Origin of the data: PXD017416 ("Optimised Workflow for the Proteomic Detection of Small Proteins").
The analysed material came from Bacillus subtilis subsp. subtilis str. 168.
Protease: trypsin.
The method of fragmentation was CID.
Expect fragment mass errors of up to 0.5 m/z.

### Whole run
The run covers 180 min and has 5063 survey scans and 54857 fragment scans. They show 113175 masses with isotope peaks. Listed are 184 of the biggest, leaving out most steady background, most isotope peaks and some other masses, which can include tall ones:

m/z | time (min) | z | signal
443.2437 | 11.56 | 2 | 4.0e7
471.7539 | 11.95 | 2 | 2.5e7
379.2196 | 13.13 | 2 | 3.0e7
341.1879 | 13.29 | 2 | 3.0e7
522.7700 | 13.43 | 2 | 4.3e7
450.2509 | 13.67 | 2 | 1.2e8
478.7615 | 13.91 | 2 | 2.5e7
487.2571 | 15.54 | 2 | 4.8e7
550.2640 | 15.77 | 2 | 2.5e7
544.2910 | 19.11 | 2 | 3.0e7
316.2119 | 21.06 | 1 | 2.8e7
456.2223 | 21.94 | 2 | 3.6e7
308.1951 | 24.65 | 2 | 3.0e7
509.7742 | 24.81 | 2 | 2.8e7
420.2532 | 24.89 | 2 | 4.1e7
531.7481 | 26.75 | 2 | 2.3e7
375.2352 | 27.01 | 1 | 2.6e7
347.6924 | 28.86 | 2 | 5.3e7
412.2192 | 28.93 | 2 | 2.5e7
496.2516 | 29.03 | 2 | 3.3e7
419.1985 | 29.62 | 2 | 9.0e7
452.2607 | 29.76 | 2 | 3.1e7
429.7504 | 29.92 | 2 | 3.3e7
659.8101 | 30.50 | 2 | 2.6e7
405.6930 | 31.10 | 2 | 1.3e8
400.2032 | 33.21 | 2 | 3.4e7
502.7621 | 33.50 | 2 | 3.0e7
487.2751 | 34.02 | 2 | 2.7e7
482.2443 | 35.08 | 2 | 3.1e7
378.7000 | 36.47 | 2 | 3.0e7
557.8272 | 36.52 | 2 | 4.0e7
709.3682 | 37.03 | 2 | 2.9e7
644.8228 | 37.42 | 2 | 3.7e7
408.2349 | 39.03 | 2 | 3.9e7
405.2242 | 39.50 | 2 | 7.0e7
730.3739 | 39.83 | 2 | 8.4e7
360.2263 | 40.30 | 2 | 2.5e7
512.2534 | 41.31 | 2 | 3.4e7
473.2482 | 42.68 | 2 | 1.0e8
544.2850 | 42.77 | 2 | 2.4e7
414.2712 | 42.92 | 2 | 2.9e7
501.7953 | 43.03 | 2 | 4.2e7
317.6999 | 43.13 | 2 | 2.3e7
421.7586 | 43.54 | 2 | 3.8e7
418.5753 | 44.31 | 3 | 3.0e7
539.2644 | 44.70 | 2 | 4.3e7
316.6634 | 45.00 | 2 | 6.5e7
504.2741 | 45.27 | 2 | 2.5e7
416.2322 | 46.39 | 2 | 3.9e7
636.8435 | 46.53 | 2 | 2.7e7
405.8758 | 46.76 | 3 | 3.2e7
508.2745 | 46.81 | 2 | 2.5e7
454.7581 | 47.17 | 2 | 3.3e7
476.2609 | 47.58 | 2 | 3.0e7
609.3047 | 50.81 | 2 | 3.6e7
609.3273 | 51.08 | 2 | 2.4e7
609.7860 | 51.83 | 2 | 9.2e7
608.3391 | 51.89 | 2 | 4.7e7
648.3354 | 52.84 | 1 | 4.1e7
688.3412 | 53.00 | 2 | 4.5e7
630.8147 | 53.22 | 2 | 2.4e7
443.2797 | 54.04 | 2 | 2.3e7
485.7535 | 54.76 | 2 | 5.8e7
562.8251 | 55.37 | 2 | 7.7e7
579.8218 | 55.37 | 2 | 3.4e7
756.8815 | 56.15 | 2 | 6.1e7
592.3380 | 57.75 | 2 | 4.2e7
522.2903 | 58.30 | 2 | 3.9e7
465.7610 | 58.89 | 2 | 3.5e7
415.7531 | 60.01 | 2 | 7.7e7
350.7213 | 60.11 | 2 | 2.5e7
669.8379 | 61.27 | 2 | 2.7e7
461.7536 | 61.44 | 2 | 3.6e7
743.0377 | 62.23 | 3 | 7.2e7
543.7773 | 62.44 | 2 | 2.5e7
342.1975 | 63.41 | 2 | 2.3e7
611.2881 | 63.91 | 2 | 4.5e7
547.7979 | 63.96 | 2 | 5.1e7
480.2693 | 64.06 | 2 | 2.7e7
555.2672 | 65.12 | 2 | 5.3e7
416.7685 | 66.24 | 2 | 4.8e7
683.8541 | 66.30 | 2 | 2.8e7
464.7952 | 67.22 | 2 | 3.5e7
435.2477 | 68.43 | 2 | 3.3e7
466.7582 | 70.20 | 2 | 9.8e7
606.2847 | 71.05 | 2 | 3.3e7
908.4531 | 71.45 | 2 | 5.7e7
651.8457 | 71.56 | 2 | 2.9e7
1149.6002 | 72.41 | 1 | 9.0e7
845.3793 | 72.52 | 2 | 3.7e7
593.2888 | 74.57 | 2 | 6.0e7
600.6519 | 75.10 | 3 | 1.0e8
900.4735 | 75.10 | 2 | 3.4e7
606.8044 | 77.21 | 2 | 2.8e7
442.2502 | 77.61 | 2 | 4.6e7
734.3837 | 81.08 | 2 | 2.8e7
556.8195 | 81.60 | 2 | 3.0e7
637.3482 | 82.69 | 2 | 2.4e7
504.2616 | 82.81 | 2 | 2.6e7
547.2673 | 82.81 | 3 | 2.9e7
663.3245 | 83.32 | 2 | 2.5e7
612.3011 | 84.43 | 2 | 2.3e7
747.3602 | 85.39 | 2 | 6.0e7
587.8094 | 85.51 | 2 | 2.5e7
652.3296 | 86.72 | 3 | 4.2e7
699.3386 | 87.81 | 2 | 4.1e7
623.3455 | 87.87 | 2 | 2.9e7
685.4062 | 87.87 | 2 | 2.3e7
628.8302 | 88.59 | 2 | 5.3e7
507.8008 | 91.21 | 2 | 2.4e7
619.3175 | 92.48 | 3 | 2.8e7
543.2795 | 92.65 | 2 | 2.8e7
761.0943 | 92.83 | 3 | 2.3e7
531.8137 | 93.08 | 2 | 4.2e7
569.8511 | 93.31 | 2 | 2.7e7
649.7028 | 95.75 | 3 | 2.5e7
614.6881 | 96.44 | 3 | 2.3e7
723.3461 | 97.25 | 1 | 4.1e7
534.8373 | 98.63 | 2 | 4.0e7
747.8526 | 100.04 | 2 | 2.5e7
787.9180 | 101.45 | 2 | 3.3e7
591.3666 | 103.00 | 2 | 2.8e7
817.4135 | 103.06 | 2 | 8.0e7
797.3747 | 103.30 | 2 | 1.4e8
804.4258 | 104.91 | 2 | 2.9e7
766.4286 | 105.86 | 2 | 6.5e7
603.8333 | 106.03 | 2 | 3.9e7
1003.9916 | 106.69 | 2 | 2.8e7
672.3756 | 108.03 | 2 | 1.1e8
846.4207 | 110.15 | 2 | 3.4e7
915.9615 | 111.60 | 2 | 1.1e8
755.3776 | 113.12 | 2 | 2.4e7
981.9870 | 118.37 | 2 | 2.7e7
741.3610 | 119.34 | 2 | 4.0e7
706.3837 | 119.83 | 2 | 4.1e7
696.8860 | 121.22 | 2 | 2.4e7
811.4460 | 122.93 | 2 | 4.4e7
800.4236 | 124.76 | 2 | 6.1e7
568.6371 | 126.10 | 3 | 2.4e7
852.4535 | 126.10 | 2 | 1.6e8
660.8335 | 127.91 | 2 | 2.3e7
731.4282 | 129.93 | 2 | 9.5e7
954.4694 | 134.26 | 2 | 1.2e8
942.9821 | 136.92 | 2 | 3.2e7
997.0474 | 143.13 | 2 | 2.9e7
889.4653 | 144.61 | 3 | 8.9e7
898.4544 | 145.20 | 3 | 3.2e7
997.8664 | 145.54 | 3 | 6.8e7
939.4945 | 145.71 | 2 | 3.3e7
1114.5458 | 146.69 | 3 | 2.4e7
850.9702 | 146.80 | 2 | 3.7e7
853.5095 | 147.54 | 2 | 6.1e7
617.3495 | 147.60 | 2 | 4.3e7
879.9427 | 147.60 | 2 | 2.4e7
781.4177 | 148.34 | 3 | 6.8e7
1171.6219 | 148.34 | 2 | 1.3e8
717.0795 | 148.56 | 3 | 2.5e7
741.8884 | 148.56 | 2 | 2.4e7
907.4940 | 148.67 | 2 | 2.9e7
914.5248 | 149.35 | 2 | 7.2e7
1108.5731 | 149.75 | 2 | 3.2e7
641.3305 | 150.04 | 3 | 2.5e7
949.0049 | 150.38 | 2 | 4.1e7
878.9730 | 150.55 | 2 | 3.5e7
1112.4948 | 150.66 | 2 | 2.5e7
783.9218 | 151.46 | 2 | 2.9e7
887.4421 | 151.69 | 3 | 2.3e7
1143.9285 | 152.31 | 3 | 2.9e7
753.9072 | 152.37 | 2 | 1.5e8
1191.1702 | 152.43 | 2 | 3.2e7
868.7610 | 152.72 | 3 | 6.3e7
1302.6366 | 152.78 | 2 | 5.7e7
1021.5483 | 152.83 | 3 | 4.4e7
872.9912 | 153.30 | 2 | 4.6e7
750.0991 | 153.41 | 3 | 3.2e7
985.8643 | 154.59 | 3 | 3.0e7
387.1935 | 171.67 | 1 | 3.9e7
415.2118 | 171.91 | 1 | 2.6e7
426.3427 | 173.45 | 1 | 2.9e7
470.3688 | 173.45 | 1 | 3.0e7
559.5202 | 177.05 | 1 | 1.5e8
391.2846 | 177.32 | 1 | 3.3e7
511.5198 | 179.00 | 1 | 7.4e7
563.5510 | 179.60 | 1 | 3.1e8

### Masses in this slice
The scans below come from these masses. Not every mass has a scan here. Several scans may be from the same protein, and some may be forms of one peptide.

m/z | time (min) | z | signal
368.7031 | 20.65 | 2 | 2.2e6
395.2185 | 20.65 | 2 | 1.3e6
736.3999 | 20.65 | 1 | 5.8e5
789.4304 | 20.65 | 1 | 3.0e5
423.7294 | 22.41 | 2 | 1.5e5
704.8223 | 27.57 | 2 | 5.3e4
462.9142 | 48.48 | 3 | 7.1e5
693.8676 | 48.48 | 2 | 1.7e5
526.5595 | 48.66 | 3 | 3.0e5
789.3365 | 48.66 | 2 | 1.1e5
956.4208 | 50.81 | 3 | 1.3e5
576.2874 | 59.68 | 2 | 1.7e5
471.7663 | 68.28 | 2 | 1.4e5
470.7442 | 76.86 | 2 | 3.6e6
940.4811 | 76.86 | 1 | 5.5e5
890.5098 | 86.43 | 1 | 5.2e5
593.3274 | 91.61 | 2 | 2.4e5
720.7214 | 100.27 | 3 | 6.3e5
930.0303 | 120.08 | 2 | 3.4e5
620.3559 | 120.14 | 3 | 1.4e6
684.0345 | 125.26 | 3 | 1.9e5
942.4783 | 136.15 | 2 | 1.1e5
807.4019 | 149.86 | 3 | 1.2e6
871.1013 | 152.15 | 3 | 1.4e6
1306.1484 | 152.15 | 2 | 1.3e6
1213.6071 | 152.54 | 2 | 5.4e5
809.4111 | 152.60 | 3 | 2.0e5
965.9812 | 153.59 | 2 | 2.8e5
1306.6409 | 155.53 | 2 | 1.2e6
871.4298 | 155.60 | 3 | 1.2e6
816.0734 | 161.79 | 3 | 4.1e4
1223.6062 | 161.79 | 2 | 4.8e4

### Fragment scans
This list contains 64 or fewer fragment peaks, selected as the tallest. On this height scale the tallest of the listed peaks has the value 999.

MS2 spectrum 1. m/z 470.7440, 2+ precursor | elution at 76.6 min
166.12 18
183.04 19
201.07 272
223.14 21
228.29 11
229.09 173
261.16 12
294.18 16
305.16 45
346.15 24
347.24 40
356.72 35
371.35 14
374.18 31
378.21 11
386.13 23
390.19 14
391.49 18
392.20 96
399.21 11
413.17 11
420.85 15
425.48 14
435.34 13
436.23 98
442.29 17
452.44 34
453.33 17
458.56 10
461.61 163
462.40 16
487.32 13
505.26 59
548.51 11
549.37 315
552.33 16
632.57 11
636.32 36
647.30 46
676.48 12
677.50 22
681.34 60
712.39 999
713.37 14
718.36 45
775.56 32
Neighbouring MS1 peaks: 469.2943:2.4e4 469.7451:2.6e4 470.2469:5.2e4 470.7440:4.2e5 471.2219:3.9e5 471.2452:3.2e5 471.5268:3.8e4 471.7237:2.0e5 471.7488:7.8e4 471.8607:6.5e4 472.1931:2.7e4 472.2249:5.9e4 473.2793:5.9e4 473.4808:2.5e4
Annotation:
mz,ion
305.16,y3 +SAK
436.23,y4 +M
549.37,y5 +L
712.39,y6 +Y
356.72,y6++
229.09,b2 +DL
392.20,b3 +Y
505.26,b4 +L
636.32,b5 +M
374.18,b3-H2O
201.07,a2 or y2-NH3
461.61,precursor-H2O++
713.37,y6 isotope
Interpretation: DLYLMSAK
Posterior probability: 99%

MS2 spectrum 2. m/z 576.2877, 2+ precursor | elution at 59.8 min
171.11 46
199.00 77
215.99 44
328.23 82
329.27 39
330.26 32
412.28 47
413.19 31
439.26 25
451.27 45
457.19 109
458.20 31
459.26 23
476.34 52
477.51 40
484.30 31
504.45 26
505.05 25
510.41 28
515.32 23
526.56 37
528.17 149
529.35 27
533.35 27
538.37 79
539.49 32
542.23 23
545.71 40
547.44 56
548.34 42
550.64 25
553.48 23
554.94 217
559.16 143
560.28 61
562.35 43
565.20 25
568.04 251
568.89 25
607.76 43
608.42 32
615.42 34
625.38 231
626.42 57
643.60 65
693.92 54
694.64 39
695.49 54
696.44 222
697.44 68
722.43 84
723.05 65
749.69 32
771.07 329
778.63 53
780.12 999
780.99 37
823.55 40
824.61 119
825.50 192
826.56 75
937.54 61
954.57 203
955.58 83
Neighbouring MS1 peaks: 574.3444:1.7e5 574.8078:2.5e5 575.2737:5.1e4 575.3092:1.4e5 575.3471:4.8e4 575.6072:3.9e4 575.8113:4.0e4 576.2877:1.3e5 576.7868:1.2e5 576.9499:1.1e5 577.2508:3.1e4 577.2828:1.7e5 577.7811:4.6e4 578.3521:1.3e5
Annotation:
mz,ion
476.34,y4
215.99,b2 +TN
199.00,b2-NH3
Interpretation: TNIEFASVDR
Posterior probability: 90%

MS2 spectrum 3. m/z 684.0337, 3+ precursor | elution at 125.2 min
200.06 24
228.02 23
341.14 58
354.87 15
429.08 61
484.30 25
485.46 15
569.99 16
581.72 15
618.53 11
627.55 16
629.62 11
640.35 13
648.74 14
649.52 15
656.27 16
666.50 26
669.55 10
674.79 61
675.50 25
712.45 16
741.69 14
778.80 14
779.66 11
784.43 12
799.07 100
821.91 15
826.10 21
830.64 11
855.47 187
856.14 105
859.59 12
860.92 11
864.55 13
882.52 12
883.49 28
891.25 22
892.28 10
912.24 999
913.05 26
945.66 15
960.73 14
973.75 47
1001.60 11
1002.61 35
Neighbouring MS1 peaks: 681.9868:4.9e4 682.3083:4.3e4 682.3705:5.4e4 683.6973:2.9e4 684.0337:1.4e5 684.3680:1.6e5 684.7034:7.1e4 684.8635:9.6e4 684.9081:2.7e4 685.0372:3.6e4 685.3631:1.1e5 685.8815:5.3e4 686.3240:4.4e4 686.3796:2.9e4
Annotation:
mz,ion
855.47,y15++
912.24,y16++ +I
228.02,b2 +NI
341.14,b3 +I
674.79,y12-H2O++
799.07,y14++ or b14-H2O++
Interpretation: NIILDDANLKDLYLMSAK
Posterior probability: 90%

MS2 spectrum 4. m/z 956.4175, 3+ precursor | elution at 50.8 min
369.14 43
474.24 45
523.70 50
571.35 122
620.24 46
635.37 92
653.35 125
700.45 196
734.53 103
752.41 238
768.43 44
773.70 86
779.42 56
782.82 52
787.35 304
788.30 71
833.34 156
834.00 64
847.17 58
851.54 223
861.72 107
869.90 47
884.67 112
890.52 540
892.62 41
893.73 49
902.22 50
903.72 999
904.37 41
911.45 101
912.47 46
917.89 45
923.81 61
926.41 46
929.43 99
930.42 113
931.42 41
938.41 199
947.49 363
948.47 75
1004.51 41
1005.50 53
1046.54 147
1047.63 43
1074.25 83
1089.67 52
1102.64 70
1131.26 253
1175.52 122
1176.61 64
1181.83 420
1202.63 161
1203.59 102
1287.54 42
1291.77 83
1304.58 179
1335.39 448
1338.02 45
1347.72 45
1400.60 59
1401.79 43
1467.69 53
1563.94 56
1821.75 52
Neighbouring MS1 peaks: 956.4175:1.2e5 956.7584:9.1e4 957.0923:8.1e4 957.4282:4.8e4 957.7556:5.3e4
Annotation:
mz,ion
369.14,y3 +GHR
571.35,y5 +TT
700.45,y6 +E
787.35,y7 +S
947.49,y8 +C[Carbamidomethyl]
474.24,y8++
1046.54,y9 +V
1175.52,y10 +E
1304.58,y11 +E
1467.69,y12 +Y
734.53,y12++
833.34,y14++ +PT
890.52,y15++ +N
1005.50,y17++ +TE
1074.25,y18++ +H
1102.64,y19++ +G
1131.26,y20++ +G
1181.83,y21++ +T
1291.77,y23++ +GY
861.72,y23+++
1335.39,y24++ +S
1202.63,b12
1400.60,b14 +PT
847.17,b16++ +YE
1821.75,b17 +E
911.45,b17++
929.43,y8-H2O
930.42,y8-NH3
1287.54,y11-NH3
773.70,b15-H2O++
788.30,y7 isotope
931.42,y8-NH3 isotope
948.47,y8 isotope
1047.63,y9 isotope
1176.61,y10 isotope
1203.59,b12 isotope
1401.79,b14 isotope
Interpretation: VVSGYTGGHTENPTYEEVC[Carbamidomethyl]SETTGHR
Posterior probability: 90%

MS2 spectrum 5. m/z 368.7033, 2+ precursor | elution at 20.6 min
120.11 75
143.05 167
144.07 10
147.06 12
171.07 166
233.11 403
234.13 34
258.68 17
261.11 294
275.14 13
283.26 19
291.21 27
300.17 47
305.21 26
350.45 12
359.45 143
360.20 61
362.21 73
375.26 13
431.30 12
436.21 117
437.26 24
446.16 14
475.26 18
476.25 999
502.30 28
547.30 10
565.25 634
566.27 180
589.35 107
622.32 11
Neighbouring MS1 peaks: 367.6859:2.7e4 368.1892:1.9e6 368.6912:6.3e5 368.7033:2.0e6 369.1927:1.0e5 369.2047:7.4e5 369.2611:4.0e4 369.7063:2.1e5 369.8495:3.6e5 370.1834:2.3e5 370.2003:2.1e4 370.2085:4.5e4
Annotation:
mz,ion
291.21,y3 +SGK
362.21,y4 +A
476.25,y5 +N
589.35,y6 +L
261.11,b2 +FL
233.11,a2
Interpretation: FLNASGK
Posterior probability: 99%

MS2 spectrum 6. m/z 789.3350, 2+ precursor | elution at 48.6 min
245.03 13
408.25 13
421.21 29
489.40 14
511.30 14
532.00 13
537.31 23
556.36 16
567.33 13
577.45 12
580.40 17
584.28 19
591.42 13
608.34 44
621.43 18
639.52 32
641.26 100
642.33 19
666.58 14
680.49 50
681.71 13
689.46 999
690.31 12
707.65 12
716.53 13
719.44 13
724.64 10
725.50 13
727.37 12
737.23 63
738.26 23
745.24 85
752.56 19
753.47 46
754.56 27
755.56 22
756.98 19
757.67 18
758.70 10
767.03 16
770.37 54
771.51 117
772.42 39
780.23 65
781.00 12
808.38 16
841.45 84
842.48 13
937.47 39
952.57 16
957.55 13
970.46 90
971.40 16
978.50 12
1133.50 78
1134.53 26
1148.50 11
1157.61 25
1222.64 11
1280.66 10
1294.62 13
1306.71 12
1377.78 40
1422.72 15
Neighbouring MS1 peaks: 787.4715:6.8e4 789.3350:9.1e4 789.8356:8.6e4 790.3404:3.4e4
Annotation:
mz,ion
421.21,y3 +HQH
641.26,y5 +GY
770.37,y6 +E
841.45,y7 +A
970.46,y8 +E
1133.50,y9 +Y
1377.78,y11 +PF
689.46,y11++
608.34,b5
737.23,b6 +E
937.47,b8 +AE
1157.61,b10 +GY
753.47,y6-NH3
680.49,y11-H2O++
745.24,y12-H2O++ or y12-NH3++
642.33,y5 isotope
738.26,b6 isotope
754.56,y6-NH3 isotope
842.48,y7 isotope
971.40,y8 isotope
1134.53,y9 isotope
Interpretation: AEPFYEAEGYHQH
Posterior probability: 99%

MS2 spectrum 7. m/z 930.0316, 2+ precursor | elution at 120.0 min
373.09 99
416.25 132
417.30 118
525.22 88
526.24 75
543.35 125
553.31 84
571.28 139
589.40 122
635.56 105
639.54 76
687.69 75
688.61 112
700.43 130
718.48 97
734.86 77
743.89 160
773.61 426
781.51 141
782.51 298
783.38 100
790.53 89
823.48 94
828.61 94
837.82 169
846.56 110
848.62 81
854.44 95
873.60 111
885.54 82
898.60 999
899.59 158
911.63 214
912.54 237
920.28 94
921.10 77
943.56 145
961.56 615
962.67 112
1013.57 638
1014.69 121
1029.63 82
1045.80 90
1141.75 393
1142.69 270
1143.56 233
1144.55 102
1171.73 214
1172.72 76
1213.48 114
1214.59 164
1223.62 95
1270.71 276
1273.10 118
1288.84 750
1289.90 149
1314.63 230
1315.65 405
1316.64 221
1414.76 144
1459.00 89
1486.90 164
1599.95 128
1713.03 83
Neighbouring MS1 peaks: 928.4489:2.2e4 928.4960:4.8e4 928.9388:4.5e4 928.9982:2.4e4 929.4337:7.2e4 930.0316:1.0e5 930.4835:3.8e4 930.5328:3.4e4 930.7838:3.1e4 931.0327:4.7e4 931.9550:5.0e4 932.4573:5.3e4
Annotation:
mz,ion
589.40,y5
688.61,y6 +V
898.60,y8 +PI
1013.57,y9 +D
1141.75,y10 +K
1288.84,y11 +F
1459.00,y13 +GI
773.61,y14++ +S
873.60,y16++ +AE
571.28,b6
718.48,b7 +F
846.56,b8 +K
961.56,b9 +D
1171.73,b11 +PI
1270.71,b12 +V
1486.90,b14 +TD
1599.95,b15 +I
1713.03,b16 +L
553.31,b6-H2O
700.43,b7-H2O
828.61,b8-H2O
943.56,b9-H2O
734.86,b14-H2O++
543.35,a6
899.59,y8 isotope
962.67,b9 isotope
1014.69,y9 isotope
1142.69,y10 isotope
1172.72,b11 isotope
1289.90,y11 isotope
Interpretation: LAESGIFKDPIVTDILK
Posterior probability: 99%

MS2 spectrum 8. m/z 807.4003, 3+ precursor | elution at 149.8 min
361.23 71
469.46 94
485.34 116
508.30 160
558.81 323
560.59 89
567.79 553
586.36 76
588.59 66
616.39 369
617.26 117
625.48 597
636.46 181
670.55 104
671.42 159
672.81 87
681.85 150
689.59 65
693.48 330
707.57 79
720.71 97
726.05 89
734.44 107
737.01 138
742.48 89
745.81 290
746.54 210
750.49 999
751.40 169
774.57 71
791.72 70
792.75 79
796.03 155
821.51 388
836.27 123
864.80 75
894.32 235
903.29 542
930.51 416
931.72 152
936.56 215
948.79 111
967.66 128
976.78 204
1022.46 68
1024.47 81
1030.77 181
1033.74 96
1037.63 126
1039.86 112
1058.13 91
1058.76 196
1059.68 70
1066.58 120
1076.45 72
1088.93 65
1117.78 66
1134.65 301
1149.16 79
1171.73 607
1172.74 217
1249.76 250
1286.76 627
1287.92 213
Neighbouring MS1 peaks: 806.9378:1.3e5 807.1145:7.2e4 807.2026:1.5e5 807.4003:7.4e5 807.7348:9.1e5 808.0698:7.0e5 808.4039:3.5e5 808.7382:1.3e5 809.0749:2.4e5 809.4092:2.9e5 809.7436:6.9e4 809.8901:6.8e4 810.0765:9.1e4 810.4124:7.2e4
Annotation:
mz,ion
361.23,y3 +ADR
508.30,y4 +F
636.46,y5 +Q
693.48,y6 +G
750.49,y7 +G
821.51,y8 +A
936.56,y9 +D
1037.63,y10 +T
1134.65,y11 +P
567.79,y11++
1249.76,y12 +D
625.48,y12++
681.85,y13++ +I
903.29,y16++ +WQQ
976.78,y17++ +F
469.46,b4
930.51,b7 +FWQ
1058.76,b8 +Q
1171.73,b9 +I
1286.76,b10 +D
836.27,b14++
864.80,b15++ +G
1030.77,b18++ +GQF
737.01,y14-H2O++
967.66,y17-H2O++
791.72,b13-H2O++
588.59,a5
774.57,a6
616.39,b5 or y12-H2O++
751.40,y7 isotope
1059.68,b8 isotope
1172.74,b9 isotope
1287.92,b10 isotope
Interpretation: LLELFWQQIDPTDAGGQFADR
Posterior probability: 99%

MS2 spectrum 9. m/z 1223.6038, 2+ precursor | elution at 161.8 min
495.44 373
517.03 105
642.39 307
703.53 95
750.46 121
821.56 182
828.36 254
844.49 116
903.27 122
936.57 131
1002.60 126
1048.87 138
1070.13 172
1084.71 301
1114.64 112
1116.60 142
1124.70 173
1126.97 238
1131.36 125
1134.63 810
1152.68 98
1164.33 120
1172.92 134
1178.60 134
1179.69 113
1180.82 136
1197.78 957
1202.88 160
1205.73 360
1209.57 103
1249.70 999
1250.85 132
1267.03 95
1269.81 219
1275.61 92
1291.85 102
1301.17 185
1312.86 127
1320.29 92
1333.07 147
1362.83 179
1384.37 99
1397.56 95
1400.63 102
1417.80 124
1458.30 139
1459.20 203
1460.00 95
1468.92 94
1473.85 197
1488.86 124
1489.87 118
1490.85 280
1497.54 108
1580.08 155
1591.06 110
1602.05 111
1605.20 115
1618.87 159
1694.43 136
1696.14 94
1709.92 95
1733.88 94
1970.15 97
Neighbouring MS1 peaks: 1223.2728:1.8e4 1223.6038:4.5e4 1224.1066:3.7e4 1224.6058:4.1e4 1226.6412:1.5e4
Against scan 8, this peptide measures about 26.01 Da heavier. Shared peaks include scan 8's y7, y8, y9, y11, y12 and y16++. Moved by the same mass: that scan's b4 to 495.44, b8 to 1084.71, b9 to 1197.78, b10 to 1312.86.
Annotation:
mz,ion
750.46,y7
821.56,y8 +A
936.57,y9 +D
1134.63,y11 +PT
1249.70,y12 +D
1362.83,y13 +I
1490.85,y14 +Q
1618.87,y15 +Q
903.27,y16++ +W
495.44,b4
642.39,b5 +F
1084.71,b8 +WQQ
1197.78,b9 +I
1312.86,b10 +D
1116.60,y11-H2O
1180.82,b9-NH3
1250.85,y12 isotope
Interpretation: [Delta:H(2)C(2)]-LLELFWQQIDPTDAGGQFADR
Posterior probability: 85%

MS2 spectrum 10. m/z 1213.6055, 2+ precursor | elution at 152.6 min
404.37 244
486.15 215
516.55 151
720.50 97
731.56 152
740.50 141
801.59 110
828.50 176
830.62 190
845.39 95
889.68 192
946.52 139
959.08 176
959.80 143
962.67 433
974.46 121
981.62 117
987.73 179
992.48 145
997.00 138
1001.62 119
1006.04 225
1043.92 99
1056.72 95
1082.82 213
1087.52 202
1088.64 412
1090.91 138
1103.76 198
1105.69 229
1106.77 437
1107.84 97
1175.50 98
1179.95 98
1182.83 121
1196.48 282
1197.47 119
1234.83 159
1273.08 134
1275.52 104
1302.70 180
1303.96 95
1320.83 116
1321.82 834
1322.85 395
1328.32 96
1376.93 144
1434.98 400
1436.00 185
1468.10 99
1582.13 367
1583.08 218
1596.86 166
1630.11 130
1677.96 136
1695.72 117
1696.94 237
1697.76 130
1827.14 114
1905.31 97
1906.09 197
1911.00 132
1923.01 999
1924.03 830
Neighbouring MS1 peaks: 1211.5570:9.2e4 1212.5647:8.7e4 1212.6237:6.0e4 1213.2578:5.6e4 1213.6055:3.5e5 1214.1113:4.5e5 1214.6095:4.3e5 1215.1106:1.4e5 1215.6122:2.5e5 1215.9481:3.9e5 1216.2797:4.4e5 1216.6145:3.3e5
Annotation:
mz,ion
404.37,y4
731.56,y7 +TLL
830.62,y8 +V
959.80,y9 +E
1106.77,y10 +F
1234.83,y11 +Q
1321.82,y12 +S
1434.98,y13 +L
1582.13,y14 +F
1696.94,y15 +D
1923.01,y17 +PE
845.39,b9
992.48,b10 +F
1105.69,b11 +L
1320.83,b13 +SQ
1596.86,b15 +FE
1695.72,b16 +V
1906.09,y17-NH3
486.15,b6-H2O
828.50,b9-NH3
974.46,b10-H2O
1087.52,b11-H2O
1175.50,b12-NH3
1302.70,b13-H2O
1677.96,b16-H2O
1088.64,b11-NH3 or y10-H2O
1107.84,y10 isotope
1322.85,y12 isotope
1436.00,y13 isotope
1583.08,y14 isotope
1697.76,y15 isotope
1924.03,y17 isotope
Interpretation: GGSNTSPEDFLSQFEVTLLTVGK
Posterior probability: 99%

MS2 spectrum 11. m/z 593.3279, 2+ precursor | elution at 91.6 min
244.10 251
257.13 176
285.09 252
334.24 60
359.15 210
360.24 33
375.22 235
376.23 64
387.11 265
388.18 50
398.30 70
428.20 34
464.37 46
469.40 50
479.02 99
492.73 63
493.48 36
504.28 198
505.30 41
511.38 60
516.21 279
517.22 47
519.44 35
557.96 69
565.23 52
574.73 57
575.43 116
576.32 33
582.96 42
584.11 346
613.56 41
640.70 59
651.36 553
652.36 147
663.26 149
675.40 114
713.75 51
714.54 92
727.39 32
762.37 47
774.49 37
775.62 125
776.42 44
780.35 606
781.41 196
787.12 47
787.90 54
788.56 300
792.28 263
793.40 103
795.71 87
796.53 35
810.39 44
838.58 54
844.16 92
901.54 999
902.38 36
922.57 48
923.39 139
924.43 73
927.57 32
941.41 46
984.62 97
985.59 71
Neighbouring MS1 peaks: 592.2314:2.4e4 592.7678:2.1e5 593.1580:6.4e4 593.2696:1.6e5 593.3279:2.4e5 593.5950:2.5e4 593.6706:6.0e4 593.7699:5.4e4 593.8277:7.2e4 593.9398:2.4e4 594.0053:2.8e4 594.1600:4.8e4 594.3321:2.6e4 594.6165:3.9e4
Annotation: none
Interpretation: no peptide assigned

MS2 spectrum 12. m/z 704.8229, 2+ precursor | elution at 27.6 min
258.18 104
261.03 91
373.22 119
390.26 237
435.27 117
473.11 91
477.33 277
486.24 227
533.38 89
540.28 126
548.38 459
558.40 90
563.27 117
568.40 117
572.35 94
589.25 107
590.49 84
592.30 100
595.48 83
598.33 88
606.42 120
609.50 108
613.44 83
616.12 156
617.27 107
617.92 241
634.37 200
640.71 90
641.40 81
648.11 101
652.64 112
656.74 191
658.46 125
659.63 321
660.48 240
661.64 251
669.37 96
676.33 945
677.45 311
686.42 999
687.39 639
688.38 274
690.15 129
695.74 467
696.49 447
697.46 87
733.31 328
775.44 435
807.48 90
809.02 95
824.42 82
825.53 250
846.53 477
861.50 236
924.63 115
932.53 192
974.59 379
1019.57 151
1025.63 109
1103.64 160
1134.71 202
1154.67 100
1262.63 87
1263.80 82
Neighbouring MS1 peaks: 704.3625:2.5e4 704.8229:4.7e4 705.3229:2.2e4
Annotation:
mz,ion
390.26,y3 +NEK
477.33,y4 +S
548.38,y5 +A
676.33,y6 +Q
775.44,y7 +V
846.53,y8 +A
974.59,y9 +Q
1103.64,y10 +E
617.92,y11++ +M
661.64,y12++ +S
435.27,b4
563.27,b5 +Q
634.37,b6 +A
733.31,b7 +V
861.50,b8 +Q
932.53,b9 +A
1019.57,b10 +S
1262.63,b12 +NE
373.22,y3-NH3
695.74,precursor-H2O++
677.45,y6 isotope
1263.80,b12 isotope
Interpretation: SSMEQAVQASNEK
Posterior probability: 99%

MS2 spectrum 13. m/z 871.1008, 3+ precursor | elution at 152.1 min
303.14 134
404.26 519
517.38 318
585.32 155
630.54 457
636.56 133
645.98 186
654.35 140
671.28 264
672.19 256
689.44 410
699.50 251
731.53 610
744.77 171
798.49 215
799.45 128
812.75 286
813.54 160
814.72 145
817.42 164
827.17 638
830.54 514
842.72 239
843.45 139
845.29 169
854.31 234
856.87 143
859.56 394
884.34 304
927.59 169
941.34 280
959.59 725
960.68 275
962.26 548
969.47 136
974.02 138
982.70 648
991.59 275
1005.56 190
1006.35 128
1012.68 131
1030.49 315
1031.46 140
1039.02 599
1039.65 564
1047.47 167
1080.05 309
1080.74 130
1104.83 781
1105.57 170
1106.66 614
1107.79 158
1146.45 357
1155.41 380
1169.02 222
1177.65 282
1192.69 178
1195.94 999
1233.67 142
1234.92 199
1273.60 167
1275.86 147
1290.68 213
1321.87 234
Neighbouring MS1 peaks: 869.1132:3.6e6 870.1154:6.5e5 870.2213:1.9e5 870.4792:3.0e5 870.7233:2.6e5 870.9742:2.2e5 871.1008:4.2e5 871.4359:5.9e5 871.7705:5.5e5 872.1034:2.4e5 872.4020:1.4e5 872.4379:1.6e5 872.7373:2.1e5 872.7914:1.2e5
Against scan 10, this peptide measures about 185.08 Da heavier. Recurring here: scan 10's y4, y7, y8, y9, y10 and y12. Shifted by that mass: scan 10's b9 to 1030.49 (b11 here), b10 to 1177.65 (b12 here), b11 to 1290.68 (b13 here).
Annotation:
mz,ion
303.14,y3 +VGK
404.26,y4 +T
517.38,y5 +L
630.54,y6 +L
731.53,y7 +T
830.54,y8 +V
959.59,y9 +E
1106.66,y10 +F
1321.87,y12 +SQ
962.26,y17++
1005.56,y18++ +S
1030.49,b11
1177.65,b12 +F
1290.68,b13 +L
645.98,b13++
827.17,b16++ +SQF
991.59,b19++ +EVT
1104.83,b21++ +LL
1155.41,b22++ +T
585.32,b7-NH3
671.28,b8-H2O
1273.60,b13-NH3
982.70,b19-H2O++
1039.02,b20-H2O++
689.44,b14++ or b8
960.68,y9 isotope
1031.46,b11 isotope
1107.79,y10 isotope
Interpretation: ANGGSNTSPEDFLSQFEVTLLTVGK
Posterior probability: 99%

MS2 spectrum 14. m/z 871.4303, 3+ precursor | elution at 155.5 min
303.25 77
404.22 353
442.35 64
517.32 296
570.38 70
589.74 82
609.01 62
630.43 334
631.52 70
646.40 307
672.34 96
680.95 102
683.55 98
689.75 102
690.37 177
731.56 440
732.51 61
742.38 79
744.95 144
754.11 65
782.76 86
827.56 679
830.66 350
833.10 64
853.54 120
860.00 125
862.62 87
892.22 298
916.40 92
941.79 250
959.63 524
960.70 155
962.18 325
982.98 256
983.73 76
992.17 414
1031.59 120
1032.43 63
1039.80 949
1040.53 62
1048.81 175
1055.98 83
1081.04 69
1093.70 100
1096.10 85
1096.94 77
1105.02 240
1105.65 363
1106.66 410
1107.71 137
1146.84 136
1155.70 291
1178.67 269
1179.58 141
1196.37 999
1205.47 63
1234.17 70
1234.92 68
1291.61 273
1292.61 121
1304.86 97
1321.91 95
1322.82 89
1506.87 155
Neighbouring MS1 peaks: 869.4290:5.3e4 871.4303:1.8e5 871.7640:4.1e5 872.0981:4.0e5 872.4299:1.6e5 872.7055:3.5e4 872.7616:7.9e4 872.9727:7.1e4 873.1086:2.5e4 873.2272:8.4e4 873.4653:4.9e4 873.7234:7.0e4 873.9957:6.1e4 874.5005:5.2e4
Relative to scan 13, the neutral mass is about 0.99 Da heavier. Shared peaks include scan 13's y5, y6, y7, y8, y9, y10, y12 and y17++.
Annotation:
mz,ion
303.25,y3 +VGK
404.22,y4 +T
517.32,y5 +L
630.43,y6 +L
731.56,y7 +T
830.66,y8 +V
959.63,y9 +E
1106.66,y10 +F
1321.91,y12 +SQ
962.18,y17++
1055.98,y19++ +TS
690.37,b8
916.40,b10 +PE
1031.59,b11 +D
1178.67,b12 +F
589.74,b12++
1291.61,b13 +L
646.40,b13++
689.75,b14++ +S
1506.87,b15 +Q
754.11,b15++
827.56,b16++ +F
892.22,b17++ +E
941.79,b18++ +V
992.17,b19++ +T
1048.81,b20++ +L
1105.02,b21++ +L
1155.70,b22++ +T
1304.86,y12-NH3
672.34,b8-H2O
680.95,b14-H2O++
744.95,b15-H2O++
982.98,b19-H2O++
1039.80,b20-H2O++
1096.10,b21-H2O++
1146.84,b22-H2O++
1196.37,b23-H2O++
631.52,y6 isotope
732.51,y7 isotope
960.70,y9 isotope
1032.43,b11 isotope
1107.71,y10 isotope
1179.58,b12 isotope
1292.61,b13 isotope
1322.82,y12 isotope
Interpretation: AN[Deamidated]GGSNTSPEDFLSQFEVTLLTVGK
Posterior probability: 75%
Next best: ANGGSN[Deamidated]TSPEDFLSQFEVTLLTVGK - 20%
Too few site-determining ions to place the modification firmly.

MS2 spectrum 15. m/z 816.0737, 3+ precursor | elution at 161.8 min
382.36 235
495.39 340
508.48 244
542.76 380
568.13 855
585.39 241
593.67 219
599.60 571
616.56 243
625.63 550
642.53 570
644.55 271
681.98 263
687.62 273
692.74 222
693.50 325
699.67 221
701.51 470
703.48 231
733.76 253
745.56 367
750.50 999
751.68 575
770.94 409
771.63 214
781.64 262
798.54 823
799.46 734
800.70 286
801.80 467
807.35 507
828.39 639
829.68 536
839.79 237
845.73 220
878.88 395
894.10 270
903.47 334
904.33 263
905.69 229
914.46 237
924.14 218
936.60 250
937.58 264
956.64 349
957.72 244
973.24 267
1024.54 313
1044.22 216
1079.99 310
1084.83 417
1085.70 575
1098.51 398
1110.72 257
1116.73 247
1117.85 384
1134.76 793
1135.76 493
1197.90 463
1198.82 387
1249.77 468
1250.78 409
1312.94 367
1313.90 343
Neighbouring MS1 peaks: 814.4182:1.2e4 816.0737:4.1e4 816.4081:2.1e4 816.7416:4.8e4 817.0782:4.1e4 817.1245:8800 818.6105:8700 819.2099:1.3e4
The same neutral mass as scan 9, in a different charge state and at about the same time. Recurring here: scan 9's b5, b8, b9, b10, y7, y9, y11 and y12.
Annotation:
mz,ion
508.48,y4
693.50,y6 +GQ
750.50,y7 +G
936.60,y9 +DA
1134.76,y11 +PT
568.13,y11++
1249.77,y12 +D
625.63,y12++
681.98,y13++ +I
382.36,b3 +[Delta:H(2)C(2)]-LLE
495.39,b4 +L
642.53,b5 +F
956.64,b7 +WQ
1084.83,b8 +Q
1197.90,b9 +I
1312.94,b10 +D
1116.73,y11-H2O
616.56,y12-H2O++
894.10,y16-H2O++
751.68,y7 isotope
957.72,b7 isotope
1135.76,y11 isotope
1198.82,b9 isotope
1250.78,y12 isotope
1313.90,b10 isotope
Interpretation: [Delta:H(2)C(2)]-LLELFWQQIDPTDAGGQFADR
Posterior probability: 85%

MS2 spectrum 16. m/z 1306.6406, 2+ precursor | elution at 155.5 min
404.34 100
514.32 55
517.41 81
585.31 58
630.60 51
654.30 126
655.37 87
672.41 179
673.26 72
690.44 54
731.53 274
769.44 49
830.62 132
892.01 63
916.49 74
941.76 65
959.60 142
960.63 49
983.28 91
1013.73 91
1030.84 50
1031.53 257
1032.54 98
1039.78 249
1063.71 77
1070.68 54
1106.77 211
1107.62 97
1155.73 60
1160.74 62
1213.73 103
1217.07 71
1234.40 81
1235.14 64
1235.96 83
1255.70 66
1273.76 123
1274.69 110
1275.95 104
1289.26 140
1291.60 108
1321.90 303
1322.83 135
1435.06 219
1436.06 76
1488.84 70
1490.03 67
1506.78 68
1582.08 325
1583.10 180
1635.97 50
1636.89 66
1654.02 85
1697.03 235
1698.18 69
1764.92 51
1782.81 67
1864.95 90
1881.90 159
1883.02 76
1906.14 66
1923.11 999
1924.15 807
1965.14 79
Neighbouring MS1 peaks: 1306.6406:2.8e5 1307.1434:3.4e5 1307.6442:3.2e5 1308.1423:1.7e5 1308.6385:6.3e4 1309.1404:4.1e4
Relative to scan 13, this peptide measures about 0.99 Da heavier. The peaks in common include that scan's y4, y5, y6, y7, y8, y9, y10 and y12.
Annotation:
mz,ion
404.34,y4
517.41,y5 +L
630.60,y6 +L
731.53,y7 +T
830.62,y8 +V
959.60,y9 +E
1106.77,y10 +F
1321.90,y12 +SQ
1435.06,y13 +L
1582.08,y14 +F
1697.03,y15 +D
1923.11,y17 +PE
1213.73,y23++
690.44,b8
916.49,b10 +PE
1031.53,b11 +D
1291.60,b13 +FL
1506.78,b15 +SQ
1782.81,b17 +FE
1881.90,b18 +V
941.76,y9-H2O
1906.14,y17-NH3
585.31,b7-H2O
672.41,b8-H2O
769.44,b9-H2O
1273.76,b13-H2O
1488.84,b15-H2O
1636.89,b16-NH3
1764.92,b17-H2O
1864.95,b18-NH3
960.63,y9 isotope
1032.54,b11 isotope
1107.62,y10 isotope
1274.69,b13-H2O isotope
1322.83,y12 isotope
1436.06,y13 isotope
1490.03,b15-H2O isotope
1583.10,y14 isotope
1698.18,y15 isotope
1883.02,b18 isotope
1924.15,y17 isotope
Interpretation: AN[Deamidated]GGSNTSPEDFLSQFEVTLLTVGK
Posterior probability: 80%
Next best: ANGGSN[Deamidated]TSPEDFLSQFEVTLLTVGK - 10%
Too few site-determining ions to place the modification firmly.

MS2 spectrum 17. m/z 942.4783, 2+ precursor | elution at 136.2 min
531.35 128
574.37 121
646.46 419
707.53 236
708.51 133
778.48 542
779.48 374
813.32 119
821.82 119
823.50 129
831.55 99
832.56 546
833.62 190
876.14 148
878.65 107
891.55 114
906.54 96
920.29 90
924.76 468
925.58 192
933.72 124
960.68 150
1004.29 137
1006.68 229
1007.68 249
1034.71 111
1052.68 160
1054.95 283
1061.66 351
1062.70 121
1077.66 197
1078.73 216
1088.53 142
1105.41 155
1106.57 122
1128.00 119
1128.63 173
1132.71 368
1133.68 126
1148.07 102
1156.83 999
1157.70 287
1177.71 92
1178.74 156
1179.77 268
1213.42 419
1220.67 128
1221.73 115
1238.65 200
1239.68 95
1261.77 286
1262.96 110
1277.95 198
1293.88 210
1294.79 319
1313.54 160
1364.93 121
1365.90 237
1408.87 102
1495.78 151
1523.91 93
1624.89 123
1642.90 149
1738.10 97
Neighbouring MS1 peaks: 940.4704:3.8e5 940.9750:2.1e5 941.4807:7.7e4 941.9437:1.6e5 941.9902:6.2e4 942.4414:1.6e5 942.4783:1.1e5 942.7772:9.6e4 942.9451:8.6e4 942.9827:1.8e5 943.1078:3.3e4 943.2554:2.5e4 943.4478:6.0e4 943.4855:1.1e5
Annotation:
mz,ion
646.46,y6
832.56,y7 +W
960.68,y8 +Q
1061.66,y9 +T
1132.71,y10 +A
1261.77,y11 +E
1408.87,y12 +F
1495.78,y13 +S
1642.90,y14 +F
823.50,b7
1052.68,b9 +TQ
1238.65,b10 +W
1523.91,b13 +N[Deamidated]GL
1624.89,b14 +T
906.54,b8-H2O
1220.67,b10-H2O
531.35,y5 or y9++
933.72,precursor-H2O++
833.62,y7 isotope
1062.70,y9 isotope
1133.68,y10 isotope
1221.73,b10-H2O isotope
1239.68,b10 isotope
1262.96,y11 isotope
Interpretation: LQFSFEATQWN[Deamidated]GLTIK
Posterior probability: 98%

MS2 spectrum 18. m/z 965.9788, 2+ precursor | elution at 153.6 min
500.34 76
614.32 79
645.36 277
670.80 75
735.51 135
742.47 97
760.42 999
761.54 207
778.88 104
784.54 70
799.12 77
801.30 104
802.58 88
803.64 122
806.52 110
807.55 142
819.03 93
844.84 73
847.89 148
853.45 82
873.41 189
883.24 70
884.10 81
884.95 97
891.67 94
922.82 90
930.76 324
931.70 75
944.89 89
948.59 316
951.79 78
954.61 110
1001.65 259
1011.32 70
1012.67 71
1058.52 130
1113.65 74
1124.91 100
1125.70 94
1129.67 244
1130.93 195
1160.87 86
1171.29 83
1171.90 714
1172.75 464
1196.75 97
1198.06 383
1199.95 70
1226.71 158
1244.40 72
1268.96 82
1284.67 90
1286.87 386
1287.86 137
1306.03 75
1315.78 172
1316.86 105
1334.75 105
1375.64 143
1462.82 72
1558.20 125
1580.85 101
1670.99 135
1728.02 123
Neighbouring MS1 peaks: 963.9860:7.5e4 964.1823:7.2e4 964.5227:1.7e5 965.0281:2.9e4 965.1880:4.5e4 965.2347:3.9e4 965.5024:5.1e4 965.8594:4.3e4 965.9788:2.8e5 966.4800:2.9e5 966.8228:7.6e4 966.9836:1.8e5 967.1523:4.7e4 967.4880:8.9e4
Compared with scan 8, the neutral mass is about 489.24 Da lighter. Recurring here: scan 8's b7, b9 and b10. Moved by the same mass: scan 8's y11 to 645.36 (y7 here), y12 to 760.42 (y8 here).
Annotation:
mz,ion
645.36,y7
760.42,y8 +D
873.41,y9 +I
1001.65,y10 +Q
1129.67,y11 +Q
1315.78,y12 +W
1462.82,y13 +F
802.58,b6
930.76,b7 +Q
1171.90,b9 +QI
1286.87,b10 +D
1670.99,b14
1728.02,b15 +G
742.47,y8-H2O
784.54,b6-H2O
761.54,y8 isotope
931.70,b7 isotope
1172.75,b9 isotope
1287.86,b10 isotope
1316.86,y12 isotope
Interpretation: LLELFWQQIDPTDAGGQ
Posterior probability: 99%

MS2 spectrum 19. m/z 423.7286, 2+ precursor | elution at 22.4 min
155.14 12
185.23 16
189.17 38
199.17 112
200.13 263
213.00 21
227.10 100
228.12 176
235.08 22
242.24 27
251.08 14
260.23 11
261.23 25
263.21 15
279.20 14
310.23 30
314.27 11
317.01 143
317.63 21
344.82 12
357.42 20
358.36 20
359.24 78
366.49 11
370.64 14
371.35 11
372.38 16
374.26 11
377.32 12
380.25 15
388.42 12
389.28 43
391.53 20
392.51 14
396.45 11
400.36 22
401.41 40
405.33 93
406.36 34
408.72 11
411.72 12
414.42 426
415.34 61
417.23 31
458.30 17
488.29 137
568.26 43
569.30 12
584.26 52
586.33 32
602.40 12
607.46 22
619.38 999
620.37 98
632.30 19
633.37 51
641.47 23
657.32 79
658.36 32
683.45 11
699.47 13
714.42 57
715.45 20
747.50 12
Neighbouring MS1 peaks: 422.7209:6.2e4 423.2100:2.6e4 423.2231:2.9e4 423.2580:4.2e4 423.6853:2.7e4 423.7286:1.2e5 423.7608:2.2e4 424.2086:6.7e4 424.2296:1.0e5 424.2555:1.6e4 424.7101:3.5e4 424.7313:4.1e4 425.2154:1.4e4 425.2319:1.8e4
Annotation:
mz,ion
261.23,y2 +NK
389.28,y3 +Q
488.29,y4 +V
619.38,y5 +M
310.23,y5++
228.12,b2 +[Carbamidomethyl]-GL
359.24,b3 +M
586.33,b5 +VQ
714.42,y6-H2O
568.26,b5-H2O
200.13,a2
414.42,precursor-H2O++
620.37,y5 isotope
Interpretation: [Carbamidomethyl]-GLMVQNK
Posterior probability: 80%

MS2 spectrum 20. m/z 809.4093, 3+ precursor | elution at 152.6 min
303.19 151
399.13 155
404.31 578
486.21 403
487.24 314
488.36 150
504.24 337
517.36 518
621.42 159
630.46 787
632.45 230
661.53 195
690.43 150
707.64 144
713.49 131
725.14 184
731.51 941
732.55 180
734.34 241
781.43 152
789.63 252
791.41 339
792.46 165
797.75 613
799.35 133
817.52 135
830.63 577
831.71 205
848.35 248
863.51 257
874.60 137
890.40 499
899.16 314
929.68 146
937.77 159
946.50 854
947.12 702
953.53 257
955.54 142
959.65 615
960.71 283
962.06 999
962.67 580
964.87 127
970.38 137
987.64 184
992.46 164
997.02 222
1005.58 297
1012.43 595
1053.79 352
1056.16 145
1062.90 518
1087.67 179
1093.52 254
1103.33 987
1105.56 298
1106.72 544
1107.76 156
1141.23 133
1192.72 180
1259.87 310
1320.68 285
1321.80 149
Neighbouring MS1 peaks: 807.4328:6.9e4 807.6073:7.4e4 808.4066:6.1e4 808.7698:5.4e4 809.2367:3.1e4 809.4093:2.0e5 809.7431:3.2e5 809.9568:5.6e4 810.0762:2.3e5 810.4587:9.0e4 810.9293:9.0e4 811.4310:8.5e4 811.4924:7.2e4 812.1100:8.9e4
Same neutral mass as scan 10, at another charge and at about the same time. Recurring here: scan 10's b10, b11, b13, y4, y7, y8, y9 and y10.
Annotation:
mz,ion
303.19,y3 +VGK
404.31,y4 +T
517.36,y5 +L
630.46,y6 +L
731.51,y7 +T
830.63,y8 +V
959.65,y9 +E
1106.72,y10 +F
661.53,y12++ +SQ
791.41,y14++ +FL
962.06,y17++ +PED
1005.58,y18++ +S
1056.16,y19++ +T
504.24,b6
992.46,b10
1105.56,b11 +L
1192.72,b12 +S
1320.68,b13 +Q
734.34,b14++ +F
848.35,b16++ +EV
899.16,b17++ +T
955.54,b18++ +L
1012.43,b19++ +L
1062.90,b20++ +T
713.49,y7-H2O
399.13,b5-H2O
486.21,b6-H2O
946.50,b18-H2O++
1053.79,b20-H2O++
1103.33,b21-H2O++
732.55,y7 isotope
831.71,y8 isotope
960.71,y9 isotope
1107.76,y10 isotope
Interpretation: GGSNTSPEDFLSQFEVTLLTVGK
Posterior probability: 99%

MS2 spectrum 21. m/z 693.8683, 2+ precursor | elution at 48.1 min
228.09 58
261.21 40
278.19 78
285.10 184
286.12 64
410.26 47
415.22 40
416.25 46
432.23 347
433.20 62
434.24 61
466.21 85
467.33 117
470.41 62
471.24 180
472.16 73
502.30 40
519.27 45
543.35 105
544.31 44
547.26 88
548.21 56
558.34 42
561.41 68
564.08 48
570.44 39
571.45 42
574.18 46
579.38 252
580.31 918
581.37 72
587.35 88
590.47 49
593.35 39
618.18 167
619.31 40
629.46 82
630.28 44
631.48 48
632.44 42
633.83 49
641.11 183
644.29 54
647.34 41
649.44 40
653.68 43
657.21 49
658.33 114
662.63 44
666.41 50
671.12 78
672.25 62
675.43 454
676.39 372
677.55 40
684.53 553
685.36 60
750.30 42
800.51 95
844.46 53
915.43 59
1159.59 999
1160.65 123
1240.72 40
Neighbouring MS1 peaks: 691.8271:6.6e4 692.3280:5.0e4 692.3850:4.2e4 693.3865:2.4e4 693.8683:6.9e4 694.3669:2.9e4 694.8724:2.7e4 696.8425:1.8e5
Annotation:
mz,ion
543.35,y5
800.51,y7 +EQ
915.43,y8 +D
1159.59,y10 +PF
580.31,y10++
228.09,b2 +VK
587.35,b5 +PFD
844.46,b7 +EQ
471.24,b8++ +P
1240.72,b11 +GIE
570.44,b5-NH3
684.53,precursor-H2O++
544.31,y5 isotope
1160.65,y10 isotope
Interpretation: VKPFDEQPGIEK
Posterior probability: 99%

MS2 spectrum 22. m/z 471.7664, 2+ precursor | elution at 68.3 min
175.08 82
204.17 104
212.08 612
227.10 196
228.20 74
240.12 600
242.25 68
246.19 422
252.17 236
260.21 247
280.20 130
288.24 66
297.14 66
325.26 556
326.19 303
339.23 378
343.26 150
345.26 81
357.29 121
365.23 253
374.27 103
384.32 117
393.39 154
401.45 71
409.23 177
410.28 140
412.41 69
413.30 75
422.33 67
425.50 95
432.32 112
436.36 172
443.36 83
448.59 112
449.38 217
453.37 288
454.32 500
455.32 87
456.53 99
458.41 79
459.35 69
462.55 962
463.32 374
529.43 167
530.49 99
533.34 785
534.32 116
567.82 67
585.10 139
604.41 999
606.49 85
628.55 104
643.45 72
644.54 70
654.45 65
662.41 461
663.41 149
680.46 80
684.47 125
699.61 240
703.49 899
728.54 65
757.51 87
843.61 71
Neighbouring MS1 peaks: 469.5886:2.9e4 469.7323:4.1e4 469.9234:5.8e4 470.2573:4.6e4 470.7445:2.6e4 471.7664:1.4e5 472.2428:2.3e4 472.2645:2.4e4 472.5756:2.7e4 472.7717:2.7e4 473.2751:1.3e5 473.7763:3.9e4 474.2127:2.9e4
Annotation:
mz,ion
204.17,y2 +GK
432.32,y4 +ID
533.34,y5 +T
604.41,y6 +A
703.49,y7 +V
409.23,y8++ +N
240.12,b2 +[Delta:H(2)C(2)]-VN
339.23,b3 +V
606.49,b6-H2O
212.08,a2
462.55,precursor-H2O++
534.32,y5 isotope
Interpretation: [Delta:H(2)C(2)]-VNVATIDGK
Posterior probability: 75%

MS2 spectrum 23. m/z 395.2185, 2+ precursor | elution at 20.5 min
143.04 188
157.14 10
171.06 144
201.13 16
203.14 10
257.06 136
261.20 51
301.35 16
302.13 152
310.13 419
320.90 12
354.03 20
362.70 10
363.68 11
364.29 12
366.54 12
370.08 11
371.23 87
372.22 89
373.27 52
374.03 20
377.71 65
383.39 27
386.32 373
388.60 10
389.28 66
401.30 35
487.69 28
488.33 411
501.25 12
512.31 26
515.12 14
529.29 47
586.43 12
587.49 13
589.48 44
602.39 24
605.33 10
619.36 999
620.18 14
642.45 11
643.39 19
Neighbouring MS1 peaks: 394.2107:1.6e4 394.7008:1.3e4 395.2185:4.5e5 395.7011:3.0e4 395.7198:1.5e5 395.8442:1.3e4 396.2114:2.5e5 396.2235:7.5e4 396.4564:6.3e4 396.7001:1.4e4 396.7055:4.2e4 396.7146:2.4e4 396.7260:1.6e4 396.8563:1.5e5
Annotation:
mz,ion
261.20,y2 +NK
389.28,y3 +Q
488.33,y4 +V
619.36,y5 +M
310.13,y5++
171.06,b2 +GL
302.13,b3 +M
401.30,b4 +V
529.29,b5 +Q
371.23,y3-H2O
372.22,y3-NH3
602.39,y5-NH3
383.39,b4-H2O
512.31,b5-NH3
143.04,a2
386.32,precursor-H2O++
620.18,y5 isotope
Interpretation: GLMVQNK
Posterior probability: 99%

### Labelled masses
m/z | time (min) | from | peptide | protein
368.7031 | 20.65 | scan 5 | FLNASGK | tasA
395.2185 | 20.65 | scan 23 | GLMVQNK | tasA
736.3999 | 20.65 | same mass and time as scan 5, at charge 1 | FLNASGK | tasA
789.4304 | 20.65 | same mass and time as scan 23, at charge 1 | GLMVQNK | tasA
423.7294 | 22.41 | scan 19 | [Carbamidomethyl]-GLMVQNK (uncertain) | tasA, if the peptide is right
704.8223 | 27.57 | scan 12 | SSMEQAVQASNEK | ywqD
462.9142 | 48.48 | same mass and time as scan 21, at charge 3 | VKPFDEQPGIEK | msrA
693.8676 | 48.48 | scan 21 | VKPFDEQPGIEK | msrA
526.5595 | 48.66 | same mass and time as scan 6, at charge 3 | AEPFYEAEGYHQH | msrA
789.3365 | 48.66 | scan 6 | AEPFYEAEGYHQH | msrA
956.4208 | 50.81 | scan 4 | VVSGYTGGHTENPTYEEVC[Carbamidomethyl]SETTGHR | msrA
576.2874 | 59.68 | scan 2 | TNIEFASVDR | ywqD
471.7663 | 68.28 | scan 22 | [Delta:H(2)C(2)]-VNVATIDGK (uncertain) | tasA, if the peptide is right
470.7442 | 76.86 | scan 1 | DLYLMSAK | tasA
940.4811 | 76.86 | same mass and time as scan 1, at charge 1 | DLYLMSAK | tasA
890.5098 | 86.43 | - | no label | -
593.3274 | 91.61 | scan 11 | no label | -
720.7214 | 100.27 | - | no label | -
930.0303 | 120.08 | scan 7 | LAESGIFKDPIVTDILK | msrA
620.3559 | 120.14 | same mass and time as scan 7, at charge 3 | LAESGIFKDPIVTDILK | msrA
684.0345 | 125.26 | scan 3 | NIILDDANLKDLYLMSAK | tasA
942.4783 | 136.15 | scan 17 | LQFSFEATQWN[Deamidated]GLTIK | tasA
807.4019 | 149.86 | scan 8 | LLELFWQQIDPTDAGGQFADR | msrA
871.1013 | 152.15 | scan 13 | ANGGSNTSPEDFLSQFEVTLLTVGK | tasA
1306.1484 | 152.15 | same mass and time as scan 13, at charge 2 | ANGGSNTSPEDFLSQFEVTLLTVGK | tasA
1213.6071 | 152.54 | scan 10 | GGSNTSPEDFLSQFEVTLLTVGK | tasA
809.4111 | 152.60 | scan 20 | GGSNTSPEDFLSQFEVTLLTVGK | tasA
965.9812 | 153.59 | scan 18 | LLELFWQQIDPTDAGGQ | msrA
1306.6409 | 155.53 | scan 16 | AN[Deamidated]GGSNTSPEDFLSQFEVTLLTVGK (site uncertain) | tasA
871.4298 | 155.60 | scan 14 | AN[Deamidated]GGSNTSPEDFLSQFEVTLLTVGK (site uncertain) | tasA
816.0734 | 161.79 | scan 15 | [Delta:H(2)C(2)]-LLELFWQQIDPTDAGGQFADR | msrA
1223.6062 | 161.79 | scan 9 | [Delta:H(2)C(2)]-LLELFWQQIDPTDAGGQFADR | msrA

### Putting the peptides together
- Scans 1, 3, 5, 10, 13, 14, 16, 17, 20 and 23: 7 peptides of Major biofilm matrix component (tasA, P54507). These scans cover residues 94-118, 127-144, 161-167, 210-216 and 224-239 of its 261 residues. Scans 19 and 22 may belong here too.
- Scans 2 and 12: 2 peptides of Tyrosine-protein kinase YwqD (ywqD, P96716). These scans cover residues 34-43 and 109-121 of its 237 residues.
- Scans 4, 6, 7, 8, 9, 15, 18 and 21: 6 peptides of Peptide methionine sulfoxide reductase MsrA (msrA, P54154). These scans cover residues 19-56, 73-93 and 119-148 of its 177 residues.